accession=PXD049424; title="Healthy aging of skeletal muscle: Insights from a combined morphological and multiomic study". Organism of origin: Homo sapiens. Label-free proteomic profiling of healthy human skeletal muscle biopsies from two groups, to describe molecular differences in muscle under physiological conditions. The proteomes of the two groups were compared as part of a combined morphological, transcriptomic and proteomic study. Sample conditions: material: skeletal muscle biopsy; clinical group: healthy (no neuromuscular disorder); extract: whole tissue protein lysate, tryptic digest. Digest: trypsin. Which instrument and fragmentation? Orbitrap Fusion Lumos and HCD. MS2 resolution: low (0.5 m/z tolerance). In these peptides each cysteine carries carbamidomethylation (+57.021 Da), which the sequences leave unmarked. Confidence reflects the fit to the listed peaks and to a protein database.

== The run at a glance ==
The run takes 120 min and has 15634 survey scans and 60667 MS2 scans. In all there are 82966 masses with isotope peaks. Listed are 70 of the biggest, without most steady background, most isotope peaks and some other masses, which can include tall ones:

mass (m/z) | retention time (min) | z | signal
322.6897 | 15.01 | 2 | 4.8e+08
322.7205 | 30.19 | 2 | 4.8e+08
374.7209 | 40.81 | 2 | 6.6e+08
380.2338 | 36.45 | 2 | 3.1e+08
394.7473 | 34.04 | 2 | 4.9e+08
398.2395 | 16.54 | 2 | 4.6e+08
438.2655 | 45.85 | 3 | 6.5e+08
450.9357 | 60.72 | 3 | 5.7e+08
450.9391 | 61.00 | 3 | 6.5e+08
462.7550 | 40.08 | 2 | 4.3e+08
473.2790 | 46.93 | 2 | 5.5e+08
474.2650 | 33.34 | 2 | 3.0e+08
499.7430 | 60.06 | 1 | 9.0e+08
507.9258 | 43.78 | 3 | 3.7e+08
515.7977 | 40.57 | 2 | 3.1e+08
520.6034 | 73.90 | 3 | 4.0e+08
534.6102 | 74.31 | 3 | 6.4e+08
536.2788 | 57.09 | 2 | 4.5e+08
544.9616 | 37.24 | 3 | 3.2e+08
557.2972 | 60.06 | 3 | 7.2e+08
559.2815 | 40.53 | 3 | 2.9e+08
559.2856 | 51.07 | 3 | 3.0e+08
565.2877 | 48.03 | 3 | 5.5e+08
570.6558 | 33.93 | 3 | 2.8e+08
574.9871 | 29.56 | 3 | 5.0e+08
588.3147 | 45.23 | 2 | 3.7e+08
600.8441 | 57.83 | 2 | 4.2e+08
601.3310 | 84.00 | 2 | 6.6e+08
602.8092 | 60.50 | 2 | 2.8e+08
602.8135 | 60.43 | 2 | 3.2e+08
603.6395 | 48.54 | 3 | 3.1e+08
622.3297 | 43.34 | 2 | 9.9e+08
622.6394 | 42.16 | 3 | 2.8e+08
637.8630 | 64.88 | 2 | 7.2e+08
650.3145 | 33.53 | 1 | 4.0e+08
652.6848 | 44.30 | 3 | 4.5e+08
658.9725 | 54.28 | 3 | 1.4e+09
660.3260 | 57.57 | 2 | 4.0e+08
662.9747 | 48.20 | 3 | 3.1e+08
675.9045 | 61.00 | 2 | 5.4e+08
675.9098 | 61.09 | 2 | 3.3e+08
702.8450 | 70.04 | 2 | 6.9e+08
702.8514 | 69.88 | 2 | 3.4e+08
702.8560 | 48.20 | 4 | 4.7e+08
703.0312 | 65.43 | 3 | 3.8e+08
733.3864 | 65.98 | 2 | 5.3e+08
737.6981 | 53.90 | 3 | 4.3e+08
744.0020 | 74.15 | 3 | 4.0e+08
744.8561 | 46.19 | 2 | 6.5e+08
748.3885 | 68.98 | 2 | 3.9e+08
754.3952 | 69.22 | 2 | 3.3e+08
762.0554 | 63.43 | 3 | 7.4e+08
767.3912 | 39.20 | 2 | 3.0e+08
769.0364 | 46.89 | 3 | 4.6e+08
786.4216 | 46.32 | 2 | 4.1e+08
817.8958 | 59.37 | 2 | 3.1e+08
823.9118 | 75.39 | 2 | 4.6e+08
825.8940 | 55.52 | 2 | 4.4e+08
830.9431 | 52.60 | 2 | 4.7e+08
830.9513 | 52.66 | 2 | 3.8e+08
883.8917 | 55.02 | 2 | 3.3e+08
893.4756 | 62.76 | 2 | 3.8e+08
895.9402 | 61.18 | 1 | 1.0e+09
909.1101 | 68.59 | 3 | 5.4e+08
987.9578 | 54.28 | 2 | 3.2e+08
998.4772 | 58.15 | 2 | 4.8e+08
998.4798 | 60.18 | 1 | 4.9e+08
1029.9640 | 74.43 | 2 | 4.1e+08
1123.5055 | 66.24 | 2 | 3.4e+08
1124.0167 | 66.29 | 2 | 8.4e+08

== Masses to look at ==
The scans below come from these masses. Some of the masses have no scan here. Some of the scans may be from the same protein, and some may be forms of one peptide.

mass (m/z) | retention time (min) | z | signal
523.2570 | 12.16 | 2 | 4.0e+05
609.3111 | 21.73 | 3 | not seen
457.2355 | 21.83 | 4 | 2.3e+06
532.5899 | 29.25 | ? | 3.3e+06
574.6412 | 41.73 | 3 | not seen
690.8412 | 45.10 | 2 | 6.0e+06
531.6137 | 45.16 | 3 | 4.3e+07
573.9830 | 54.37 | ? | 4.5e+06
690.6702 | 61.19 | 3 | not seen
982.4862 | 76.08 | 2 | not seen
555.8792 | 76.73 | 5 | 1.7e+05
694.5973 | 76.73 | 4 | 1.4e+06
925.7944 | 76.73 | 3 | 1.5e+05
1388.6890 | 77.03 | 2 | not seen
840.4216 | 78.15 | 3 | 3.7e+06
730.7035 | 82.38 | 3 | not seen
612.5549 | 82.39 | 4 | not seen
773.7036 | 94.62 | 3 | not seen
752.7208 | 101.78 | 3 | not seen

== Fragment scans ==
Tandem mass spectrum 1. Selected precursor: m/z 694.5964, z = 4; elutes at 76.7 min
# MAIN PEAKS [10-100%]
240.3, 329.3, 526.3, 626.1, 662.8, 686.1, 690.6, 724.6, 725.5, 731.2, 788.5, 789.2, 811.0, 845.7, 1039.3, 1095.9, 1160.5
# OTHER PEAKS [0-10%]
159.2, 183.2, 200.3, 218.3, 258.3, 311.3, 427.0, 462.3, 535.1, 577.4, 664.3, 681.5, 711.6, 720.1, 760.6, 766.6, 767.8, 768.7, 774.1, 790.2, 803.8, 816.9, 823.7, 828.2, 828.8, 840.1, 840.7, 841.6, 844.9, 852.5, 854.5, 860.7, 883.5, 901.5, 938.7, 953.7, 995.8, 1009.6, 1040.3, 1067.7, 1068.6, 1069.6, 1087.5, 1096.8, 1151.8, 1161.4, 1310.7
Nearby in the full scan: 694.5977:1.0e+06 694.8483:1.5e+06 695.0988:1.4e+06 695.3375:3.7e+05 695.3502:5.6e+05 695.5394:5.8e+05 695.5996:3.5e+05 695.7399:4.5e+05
First choice: EKAQELSDWIHQLESEKFDLMAK (very strong, 99%)
Peaks accounted for: 159.2 immonium W; 200.3 y2-H2O+; 218.3 y2+; 240.3 b2-H2O+; 258.3 b2+; 311.3 b3-H2O+; 329.3 b3+; 462.3 y4+; 577.4 y5+; 626.1 y15+++; 720.1 y12++; 724.6 b12-H2O++ or y6+; 788.5 y13++; 844.9 y14++; 852.5 y7+; 854.5 b14++; 883.5 b8-H2O+; 901.5 b8+; 995.8 y16++; 1039.3 y17++; 1069.6 b9-H2O+; 1087.5 b9+; 1095.9 y18++; 1160.5 y19++; 1310.7 y11+

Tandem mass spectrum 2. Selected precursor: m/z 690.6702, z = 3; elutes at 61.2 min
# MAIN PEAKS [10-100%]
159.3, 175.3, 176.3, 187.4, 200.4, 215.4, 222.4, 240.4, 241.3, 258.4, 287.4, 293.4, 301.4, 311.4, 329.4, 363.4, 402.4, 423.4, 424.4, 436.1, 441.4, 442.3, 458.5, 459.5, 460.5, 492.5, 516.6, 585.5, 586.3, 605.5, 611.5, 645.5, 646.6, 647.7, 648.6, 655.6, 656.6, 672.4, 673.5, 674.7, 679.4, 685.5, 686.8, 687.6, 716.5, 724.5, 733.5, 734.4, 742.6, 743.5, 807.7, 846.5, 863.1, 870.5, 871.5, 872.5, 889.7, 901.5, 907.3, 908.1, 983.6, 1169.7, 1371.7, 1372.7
Against scan 1, the neutral mass is about 705.37 Da lighter. Shared peaks include scan 1's b2+, b3+ and b8+. Moved by the same mass, divided by the ion's charge: scan 1's y11+ to 605.5 (y5+ here), y13++ to 436.1 (y7++ here), y17++ to 686.8 (y11++ here), y19++ to 807.7 (y13++ here).
First choice: EKAQELSDWIHQLESEK (strong, 90%)
Peaks accounted for: 159.3 immonium W; 240.4 b2-H2O+; 258.4 b2+; 301.4 a3+; 311.4 b3-H2O+; 329.4 b3+; 363.4 y3+; 436.1 y7++; 492.5 y4+ or y8++; 585.5 y9++; 605.5 y5+; 686.8 y11++; 716.5 y6-NH3+; 733.5 y6+; 734.4 y6+ iso1; 807.7 y13++; 870.5 y7+; 871.5 y7+ iso1; 901.5 b8+; 907.3 y15++; 983.6 y8+; 1169.7 y9+; 1371.7 y11+; 1372.7 y11+ iso1

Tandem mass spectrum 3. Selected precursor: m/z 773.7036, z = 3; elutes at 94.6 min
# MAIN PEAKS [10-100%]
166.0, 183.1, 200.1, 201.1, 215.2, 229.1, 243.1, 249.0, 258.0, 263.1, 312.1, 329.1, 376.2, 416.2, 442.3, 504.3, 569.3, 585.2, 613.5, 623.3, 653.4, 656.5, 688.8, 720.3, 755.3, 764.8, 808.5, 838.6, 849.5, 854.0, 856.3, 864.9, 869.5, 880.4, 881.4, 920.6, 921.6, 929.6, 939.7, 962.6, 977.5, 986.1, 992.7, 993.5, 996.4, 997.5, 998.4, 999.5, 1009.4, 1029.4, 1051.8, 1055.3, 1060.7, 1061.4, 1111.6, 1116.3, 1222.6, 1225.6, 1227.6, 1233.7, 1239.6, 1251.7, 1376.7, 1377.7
First choice: AQELSDWIHQLESEKFDLM (very strong, 99%)
Peaks accounted for: 183.1 b2-NH3+; 200.1 b2+; 263.1 y2+; 312.1 b3-NH3+; 329.1 b3+; 442.3 b4+; 653.4 y5+; 688.8 y11++; 838.6 y13++; 869.5 y7+; 939.7 y15++; 962.6 b16-H2O++; 998.4 y8+; 999.5 y8+ iso1; 1029.4 b17++; 1060.7 y17++; 1111.6 y9+; 1239.6 y10+; 1376.7 y11+; 1377.7 y11+ iso1

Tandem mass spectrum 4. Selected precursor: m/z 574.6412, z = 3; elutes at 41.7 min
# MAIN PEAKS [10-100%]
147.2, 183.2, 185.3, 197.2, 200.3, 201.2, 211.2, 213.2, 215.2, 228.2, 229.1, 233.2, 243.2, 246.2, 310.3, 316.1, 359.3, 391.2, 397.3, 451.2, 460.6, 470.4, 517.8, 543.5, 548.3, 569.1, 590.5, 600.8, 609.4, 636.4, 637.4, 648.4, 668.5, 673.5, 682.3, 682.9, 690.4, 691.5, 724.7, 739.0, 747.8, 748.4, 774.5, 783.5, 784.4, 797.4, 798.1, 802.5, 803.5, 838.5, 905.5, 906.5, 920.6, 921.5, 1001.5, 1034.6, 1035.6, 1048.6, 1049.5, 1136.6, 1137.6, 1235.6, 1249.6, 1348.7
First choice: KVLSN[+0.9840]MGAHFGGYLVK (strong, 90%)
Peaks accounted for: 147.2 y1+; 200.3 a2+; 211.2 b2-NH3+; 228.2 b2+; 246.2 y2+; 359.3 y3+; 470.4 b9++; 543.5 b5+; 590.5 y11++; 600.8 b12++; 636.4 y6+; 637.4 y6+ iso1; 673.5 b13-H2O++; 682.3 b13++; 691.5 y13++; 739.0 b14++; 747.8 y14++; 783.5 y7+; 784.4 y7+ iso1; 797.4 y15++; 802.5 b8+; 803.5 b8+ iso1; 920.6 y8+; 1048.6 y10+; 1049.5 y10+ iso1

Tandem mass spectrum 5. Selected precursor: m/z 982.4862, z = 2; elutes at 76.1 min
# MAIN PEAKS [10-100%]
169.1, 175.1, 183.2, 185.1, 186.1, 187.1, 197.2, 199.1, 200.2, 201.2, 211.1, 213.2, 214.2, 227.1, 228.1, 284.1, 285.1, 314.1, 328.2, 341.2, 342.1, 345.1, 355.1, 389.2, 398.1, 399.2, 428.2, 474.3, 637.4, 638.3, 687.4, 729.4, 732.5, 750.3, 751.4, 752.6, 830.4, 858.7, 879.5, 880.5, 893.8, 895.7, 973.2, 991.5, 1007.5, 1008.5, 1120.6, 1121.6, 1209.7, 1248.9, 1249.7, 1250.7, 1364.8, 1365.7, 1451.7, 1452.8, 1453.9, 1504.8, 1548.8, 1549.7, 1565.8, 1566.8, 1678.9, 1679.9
First choice: GQVLN[+0.9840]SDELQELYEGLR (moderate, 70%); alternatively GQVLNSDELQ[+0.9840]ELYEGLR (very weak, 20%); alternatively GQVLNSDELQELYEGLR with an M+1 precursor (very weak, 5%)
Peaks accounted for (best match): 169.1 b2-NH3+; 175.1 y1+; 186.1 b2+; 285.1 b3+; 328.2 y3-NH3+; 345.1 y3+; 398.1 b4+; 474.3 y4+; 637.4 y5+; 638.3 y5+ iso1; 687.4 a7+; 732.5 y6-H2O+; 750.3 y6+; 751.4 y6+ iso1; 879.5 y7+; 880.5 y7+ iso1; 1007.5 y8+; 1008.5 y8+ iso1; 1120.6 y9+; 1121.6 y9+ iso1; 1249.7 y10+; 1250.7 y10+ iso1; 1364.8 y11+; 1365.7 y11+ iso1; 1451.7 y12+; 1452.8 y12+ iso1; 1548.8 y13-H2O+; 1566.8 y13+; 1679.9 y14+

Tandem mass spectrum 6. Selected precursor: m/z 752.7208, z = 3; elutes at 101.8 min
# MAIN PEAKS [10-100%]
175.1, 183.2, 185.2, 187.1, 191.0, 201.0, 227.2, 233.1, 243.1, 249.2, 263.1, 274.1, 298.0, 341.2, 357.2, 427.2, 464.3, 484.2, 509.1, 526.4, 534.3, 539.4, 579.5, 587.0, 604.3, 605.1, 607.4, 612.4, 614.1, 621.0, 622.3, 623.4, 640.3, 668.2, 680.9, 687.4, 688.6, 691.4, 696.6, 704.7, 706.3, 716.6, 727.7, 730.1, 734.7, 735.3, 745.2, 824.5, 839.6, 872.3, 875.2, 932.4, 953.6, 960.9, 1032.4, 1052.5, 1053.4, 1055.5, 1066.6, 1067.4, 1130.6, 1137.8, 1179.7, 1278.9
First choice: FDMNASAIQVLIEHIGNLDR (very strong, 99%)
Peaks accounted for: 175.1 y1+; 263.1 b2+; 539.4 b10++; 687.4 y6+; 824.5 y7+; 839.6 y15++; 875.2 y16++; 932.4 y17++; 953.6 y8+; 1066.6 y9+; 1067.4 y9+ iso1; 1179.7 y10+; 1278.9 y11+

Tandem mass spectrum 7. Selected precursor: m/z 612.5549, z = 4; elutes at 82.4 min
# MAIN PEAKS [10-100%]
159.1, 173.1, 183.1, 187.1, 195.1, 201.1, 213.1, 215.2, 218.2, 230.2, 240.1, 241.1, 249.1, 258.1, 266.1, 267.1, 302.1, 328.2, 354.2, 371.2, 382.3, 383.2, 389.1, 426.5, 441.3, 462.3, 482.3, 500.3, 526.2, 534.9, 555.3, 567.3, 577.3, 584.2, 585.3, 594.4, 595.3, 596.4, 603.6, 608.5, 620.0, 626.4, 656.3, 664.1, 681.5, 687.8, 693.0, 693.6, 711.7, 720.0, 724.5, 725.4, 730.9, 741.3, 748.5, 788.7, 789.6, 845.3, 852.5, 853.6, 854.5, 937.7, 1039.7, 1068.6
Relative to scan 1, the neutral mass is about 328.17 Da lighter. The peaks in common include scan 1's y2+, y4+, y5+, y7+, y12++, y13++ and y14++.
First choice: QELSDWIHQLESEKFDLMAK (very strong, 99%)
Peaks accounted for: 159.1 immonium W; 201.1 y2-NH3+; 218.2 y2+; 230.2 a2+; 240.1 b2-H2O+; 241.1 b2-NH3+; 258.1 b2+; 354.2 b3-NH3+; 371.2 b3+; 441.3 b4-NH3+; 462.3 y4+; 526.2 y13+++; 534.9 y9++; 555.3 b5-H2O+; 577.3 y5+; 656.3 y11++; 681.5 b11-H2O++; 693.0 y17+++; 720.0 y12++; 724.5 y6+; 725.4 y6+ iso1; 741.3 b6-H2O+; 788.7 y13++; 845.3 y14++; 852.5 y7+; 853.6 y7+ iso1; 1068.6 y9+

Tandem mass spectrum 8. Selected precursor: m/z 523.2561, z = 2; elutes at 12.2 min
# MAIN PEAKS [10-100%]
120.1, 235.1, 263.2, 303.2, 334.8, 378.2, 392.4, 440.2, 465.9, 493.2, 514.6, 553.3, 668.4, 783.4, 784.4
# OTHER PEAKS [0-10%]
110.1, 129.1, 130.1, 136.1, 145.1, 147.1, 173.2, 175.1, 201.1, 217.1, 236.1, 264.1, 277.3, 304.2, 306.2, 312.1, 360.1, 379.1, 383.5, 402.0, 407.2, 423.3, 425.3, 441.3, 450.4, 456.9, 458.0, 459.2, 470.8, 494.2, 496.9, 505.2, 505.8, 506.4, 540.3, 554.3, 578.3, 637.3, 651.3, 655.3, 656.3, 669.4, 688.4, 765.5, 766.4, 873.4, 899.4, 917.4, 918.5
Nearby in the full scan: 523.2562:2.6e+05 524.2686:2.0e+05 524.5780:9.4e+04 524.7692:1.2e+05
First choice: DFDDIHRK (very strong, 99%)
Peaks accounted for: 110.1 immonium H; 120.1 immonium F; 129.1 y1-H2O+; 147.1 y1+; 235.1 a2+; 263.2 b2+; 303.2 y2+; 334.8 y5++; 360.1 b3-H2O+; 378.2 b3+; 379.1 b3+ iso1; 392.4 y6++; 423.3 y3-NH3+; 440.2 y3+; 441.3 y3+ iso1; 465.9 y7++; 493.2 b4+; 494.2 b4+ iso1; 514.6 p-H2O++; 553.3 y4+; 554.3 y4+ iso1; 578.3 a5+; 651.3 y5-NH3+; 668.4 y5+; 669.4 y5+ iso1; 765.5 y6-H2O+; 766.4 y6-NH3+; 783.4 y6+; 784.4 y6+ iso1; 899.4 b7+

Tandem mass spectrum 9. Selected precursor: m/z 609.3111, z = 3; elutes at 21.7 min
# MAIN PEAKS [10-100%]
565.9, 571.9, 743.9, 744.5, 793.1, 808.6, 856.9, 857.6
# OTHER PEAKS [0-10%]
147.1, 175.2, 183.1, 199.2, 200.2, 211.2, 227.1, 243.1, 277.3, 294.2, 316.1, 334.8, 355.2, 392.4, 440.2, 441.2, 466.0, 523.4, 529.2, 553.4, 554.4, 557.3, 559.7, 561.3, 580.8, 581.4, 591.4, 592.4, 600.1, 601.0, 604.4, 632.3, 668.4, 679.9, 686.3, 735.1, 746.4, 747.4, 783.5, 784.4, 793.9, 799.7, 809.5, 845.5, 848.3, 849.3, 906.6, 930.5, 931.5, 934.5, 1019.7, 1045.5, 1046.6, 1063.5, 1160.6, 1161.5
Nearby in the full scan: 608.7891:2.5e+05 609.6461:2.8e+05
Compared with scan 8, this peptide measures about 780.41 Da heavier. The peaks in common include that scan's y1+, y4+, y5+, y6+ and y7++.
First choice: IPEGERVDFDDIHRK (very strong, 99%)
Peaks accounted for: 147.1 y1+; 183.1 a2+; 211.2 b2+; 466.0 y7++; 523.4 y8++; 553.4 y4+; 554.4 y4+ iso1; 565.9 y14-H2O+++ or y14-NH3+++; 571.9 y14+++; 668.4 y5+; 743.9 y12++; 783.5 y6+; 808.6 y13++; 856.9 y14++; 930.5 y7+; 931.5 y7+ iso1; 1045.5 y8+; 1046.6 y8+ iso1

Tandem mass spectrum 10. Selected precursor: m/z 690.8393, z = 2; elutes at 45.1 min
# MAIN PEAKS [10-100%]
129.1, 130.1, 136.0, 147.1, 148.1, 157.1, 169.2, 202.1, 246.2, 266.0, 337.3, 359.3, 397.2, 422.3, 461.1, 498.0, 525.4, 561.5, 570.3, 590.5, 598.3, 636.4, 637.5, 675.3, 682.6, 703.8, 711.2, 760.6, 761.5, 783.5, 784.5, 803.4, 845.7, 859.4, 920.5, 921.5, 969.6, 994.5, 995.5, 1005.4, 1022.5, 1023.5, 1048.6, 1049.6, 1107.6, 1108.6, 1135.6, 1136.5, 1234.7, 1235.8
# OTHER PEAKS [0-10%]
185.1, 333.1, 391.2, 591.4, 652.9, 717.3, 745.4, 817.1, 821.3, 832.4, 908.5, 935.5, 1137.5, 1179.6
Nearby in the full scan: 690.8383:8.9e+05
Compared with scan 4, this peptide measures about 341.24 Da lighter. Shared peaks include that scan's y1+, y2+, y3+, y6+, y7+, y8+, y10+ and y11++. Moved by the same mass: that scan's b5+ to 202.1 (b2+ here).
First choice: SNMGAHFGGYLVK (very strong, 99%)
Peaks accounted for: 129.1 y1-H2O+; 130.1 y1-NH3+; 136.0 immonium Y; 147.1 y1+; 185.1 b2-NH3+; 202.1 b2+; 246.2 y2+; 333.1 b3+; 359.3 y3+; 461.1 y8++ or b5+; 561.5 y5-H2O+; 590.5 y11++; 598.3 b6+; 636.4 y6+; 717.3 a7+; 745.4 b7+; 783.5 y7+; 859.4 b9+; 920.5 y8+; 1005.4 b10-NH3+; 1022.5 b10+; 1023.5 b10+ iso1; 1048.6 y10+; 1049.6 y10+ iso1; 1135.6 b11+; 1179.6 y11+; 1234.7 b12+

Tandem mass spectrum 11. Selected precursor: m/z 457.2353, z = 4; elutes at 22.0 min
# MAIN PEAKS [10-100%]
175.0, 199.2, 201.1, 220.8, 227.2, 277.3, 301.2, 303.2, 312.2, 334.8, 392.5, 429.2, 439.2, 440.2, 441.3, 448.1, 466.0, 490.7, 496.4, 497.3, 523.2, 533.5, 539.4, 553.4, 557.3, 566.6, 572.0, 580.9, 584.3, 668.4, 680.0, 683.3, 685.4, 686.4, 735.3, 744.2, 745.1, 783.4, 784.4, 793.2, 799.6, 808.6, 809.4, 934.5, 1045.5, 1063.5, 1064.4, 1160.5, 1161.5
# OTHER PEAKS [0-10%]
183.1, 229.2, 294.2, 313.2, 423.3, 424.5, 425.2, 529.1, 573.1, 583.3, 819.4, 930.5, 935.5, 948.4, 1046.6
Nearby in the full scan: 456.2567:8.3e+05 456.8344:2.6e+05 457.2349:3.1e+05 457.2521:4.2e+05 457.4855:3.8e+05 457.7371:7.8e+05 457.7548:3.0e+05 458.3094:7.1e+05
Same neutral mass as scan 9, in a different charge state and at about the same time. Recurring here: that scan's y6+, y7+, y7++, y8+, y8++, y12++, y13++ and y14+++.
First choice: IPEGERVDFDDIHRK (very strong, 99%)
Peaks accounted for: 183.1 a2+; 199.2 b4++; 220.8 y3++; 277.3 y4++; 303.2 y2+; 312.2 a3+; 334.8 y5++; 423.3 y3-NH3+; 440.2 y3+; 441.3 y3+ iso1; 466.0 y7++; 523.2 y8++; 553.4 y4+; 572.0 y14+++; 668.4 y5+; 744.2 y12++; 783.4 y6+; 808.6 y13++; 930.5 y7+; 1045.5 y8+; 1046.6 y8+ iso1

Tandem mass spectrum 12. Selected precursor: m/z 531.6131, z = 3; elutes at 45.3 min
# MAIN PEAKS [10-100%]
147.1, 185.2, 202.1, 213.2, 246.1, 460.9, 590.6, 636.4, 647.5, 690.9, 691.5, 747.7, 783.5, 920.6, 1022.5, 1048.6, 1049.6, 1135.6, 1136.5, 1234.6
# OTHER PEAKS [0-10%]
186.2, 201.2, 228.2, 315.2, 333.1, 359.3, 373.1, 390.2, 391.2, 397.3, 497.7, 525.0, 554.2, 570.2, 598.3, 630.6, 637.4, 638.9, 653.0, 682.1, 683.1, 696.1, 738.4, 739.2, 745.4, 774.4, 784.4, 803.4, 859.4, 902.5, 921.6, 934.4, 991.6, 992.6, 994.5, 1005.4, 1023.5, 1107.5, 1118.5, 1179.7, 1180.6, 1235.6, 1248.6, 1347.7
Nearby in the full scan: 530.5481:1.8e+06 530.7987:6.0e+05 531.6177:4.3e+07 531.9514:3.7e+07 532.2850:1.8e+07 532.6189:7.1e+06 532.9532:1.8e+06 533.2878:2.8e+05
Compared with scan 10, the neutral mass is about 212.15 Da heavier. Recurring here: scan 10's y2+, y3+, y6+, y7+, y8+, y10+, y11+ and y11++. Shifted by that mass: scan 10's b10+ to 1234.6 (b12+ here), b11+ to 1347.7 (b13+ here).
First choice: VLSNMGAHFGGYLVK (very strong, 99%)
Peaks accounted for: 147.1 y1+; 185.2 a2+; 213.2 b2+; 228.2 y2-H2O+; 246.1 y2+; 359.3 y3+; 460.9 y8++; 525.0 y10++; 590.6 y11++; 636.4 y6+; 637.4 y6+ iso1; 647.5 y12++; 690.9 y13++; 738.4 y14-H2O++; 747.7 y14++; 783.5 y7+; 784.4 y7+ iso1; 920.6 y8+; 921.6 y8+ iso1; 991.6 y9+; 992.6 y9+ iso1; 1048.6 y10+; 1049.6 y10+ iso1; 1179.7 y11+; 1180.6 y11+ iso1; 1234.6 b12+; 1235.6 b12+ iso1; 1347.7 b13+

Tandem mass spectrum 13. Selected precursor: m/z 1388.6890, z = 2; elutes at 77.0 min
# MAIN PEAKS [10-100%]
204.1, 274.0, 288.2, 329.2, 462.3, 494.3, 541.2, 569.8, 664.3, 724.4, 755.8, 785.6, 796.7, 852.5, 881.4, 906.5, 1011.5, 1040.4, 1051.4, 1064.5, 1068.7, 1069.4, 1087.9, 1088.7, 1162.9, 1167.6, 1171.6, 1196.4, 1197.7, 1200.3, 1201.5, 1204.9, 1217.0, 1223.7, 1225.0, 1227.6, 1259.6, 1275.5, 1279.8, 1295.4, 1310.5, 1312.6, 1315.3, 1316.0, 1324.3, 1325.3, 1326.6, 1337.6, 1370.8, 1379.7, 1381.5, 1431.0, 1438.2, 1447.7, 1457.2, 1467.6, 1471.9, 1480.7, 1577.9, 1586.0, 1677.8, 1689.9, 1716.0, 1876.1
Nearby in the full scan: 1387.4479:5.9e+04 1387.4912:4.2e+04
First choice: EKAQELSDWIHQLESEKFDLMAK with an M+1 precursor (very strong, 99%)
Peaks accounted for: 329.2 b3+; 462.3 y4+; 724.4 y6+; 852.5 y7+; 1051.4 y9-NH3+; 1068.7 y9+; 1069.4 b9-H2O+; 1200.3 b10+; 1201.5 b10+ iso1; 1259.6 y21++; 1279.8 b21++; 1310.5 y11+; 1337.6 b11+; 1447.7 b12-H2O+; 1689.9 b14-H2O+

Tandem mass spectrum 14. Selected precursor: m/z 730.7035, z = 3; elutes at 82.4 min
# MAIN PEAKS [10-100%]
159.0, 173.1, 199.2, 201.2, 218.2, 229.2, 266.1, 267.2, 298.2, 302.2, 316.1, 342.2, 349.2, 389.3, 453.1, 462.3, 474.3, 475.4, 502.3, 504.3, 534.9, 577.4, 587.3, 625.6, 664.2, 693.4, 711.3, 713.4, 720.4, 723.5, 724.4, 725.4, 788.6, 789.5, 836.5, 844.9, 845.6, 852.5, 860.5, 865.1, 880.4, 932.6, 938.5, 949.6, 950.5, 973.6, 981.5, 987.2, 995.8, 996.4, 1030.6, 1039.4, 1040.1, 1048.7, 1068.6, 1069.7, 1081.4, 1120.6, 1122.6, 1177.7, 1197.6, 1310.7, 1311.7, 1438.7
Relative to scan 7, the neutral mass is about 257.10 Da lighter. The peaks in common include that scan's y5+, y6+, y7+, y9+, y9++, y13++, y14++ and y17+++.
First choice: LSDWIHQLESEKFDLMAK (very strong, 99%)
Peaks accounted for: 159.0 immonium W; 173.1 a2+; 201.2 b2+; 218.2 y2+; 298.2 b3-H2O+; 316.1 b3+; 349.2 y3+; 462.3 y4+; 502.3 b4+; 534.9 y9++; 577.4 y5+; 587.3 a5+; 664.2 y16+++; 693.4 y17+++; 724.4 y6+; 788.6 y13++; 844.9 y14++; 852.5 y7+; 865.1 b14++; 880.4 b7+; 981.5 y8+; 987.2 b16++; 995.8 y16++; 1039.4 y17++; 1068.6 y9+; 1069.7 y9+ iso1; 1122.6 b9+; 1197.6 y10+; 1310.7 y11+; 1311.7 y11+ iso1; 1438.7 y12+

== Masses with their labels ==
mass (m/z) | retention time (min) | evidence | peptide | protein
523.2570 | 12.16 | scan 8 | DFDDIHRK | TNNT1 (or a close relative)
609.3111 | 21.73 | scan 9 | IPEGERVDFDDIHRK | TNNT1
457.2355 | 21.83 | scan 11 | IPEGERVDFDDIHRK | TNNT1
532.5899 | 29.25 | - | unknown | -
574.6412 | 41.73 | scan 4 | KVLSN[+0.9840]MGAHFGGYLVK | TNNT1
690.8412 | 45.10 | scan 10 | SNMGAHFGGYLVK | TNNT1
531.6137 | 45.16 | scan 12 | VLSNMGAHFGGYLVK | TNNT1
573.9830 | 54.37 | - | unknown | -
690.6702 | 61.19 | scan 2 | EKAQELSDWIHQLESEK | TNNT1
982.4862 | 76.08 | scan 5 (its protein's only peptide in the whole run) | GQVLN[+0.9840]SDELQELYEGLR (modification uncertain) | PDXK (rests on one peptide)
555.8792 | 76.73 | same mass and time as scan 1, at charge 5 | EKAQELSDWIHQLESEKFDLMAK | TNNT1
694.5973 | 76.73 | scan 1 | EKAQELSDWIHQLESEKFDLMAK | TNNT1
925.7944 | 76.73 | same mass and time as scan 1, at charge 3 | EKAQELSDWIHQLESEKFDLMAK | TNNT1
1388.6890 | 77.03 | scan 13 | EKAQELSDWIHQLESEKFDLMAK with an M+1 precursor | TNNT1
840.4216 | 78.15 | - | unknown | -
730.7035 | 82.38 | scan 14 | LSDWIHQLESEKFDLMAK | TNNT1
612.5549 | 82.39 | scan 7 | QELSDWIHQLESEKFDLMAK | TNNT1
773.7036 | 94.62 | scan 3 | AQELSDWIHQLESEKFDLM | TNNT1
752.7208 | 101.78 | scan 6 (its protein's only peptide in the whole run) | FDMNASAIQVLIEHIGNLDR | CLTCL1 (rests on one peptide)

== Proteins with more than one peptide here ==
- Scans 1, 2, 3, 4, 7, 8, 9, 10, 11, 12, 13 and 14: 10 peptides of Troponin T, slow skeletal muscle (TNNT1, P13805). These scans cover residues 55-69, 152-167 and 221-243 of its 278 residues. 1 of the peptides could also come from a close relative.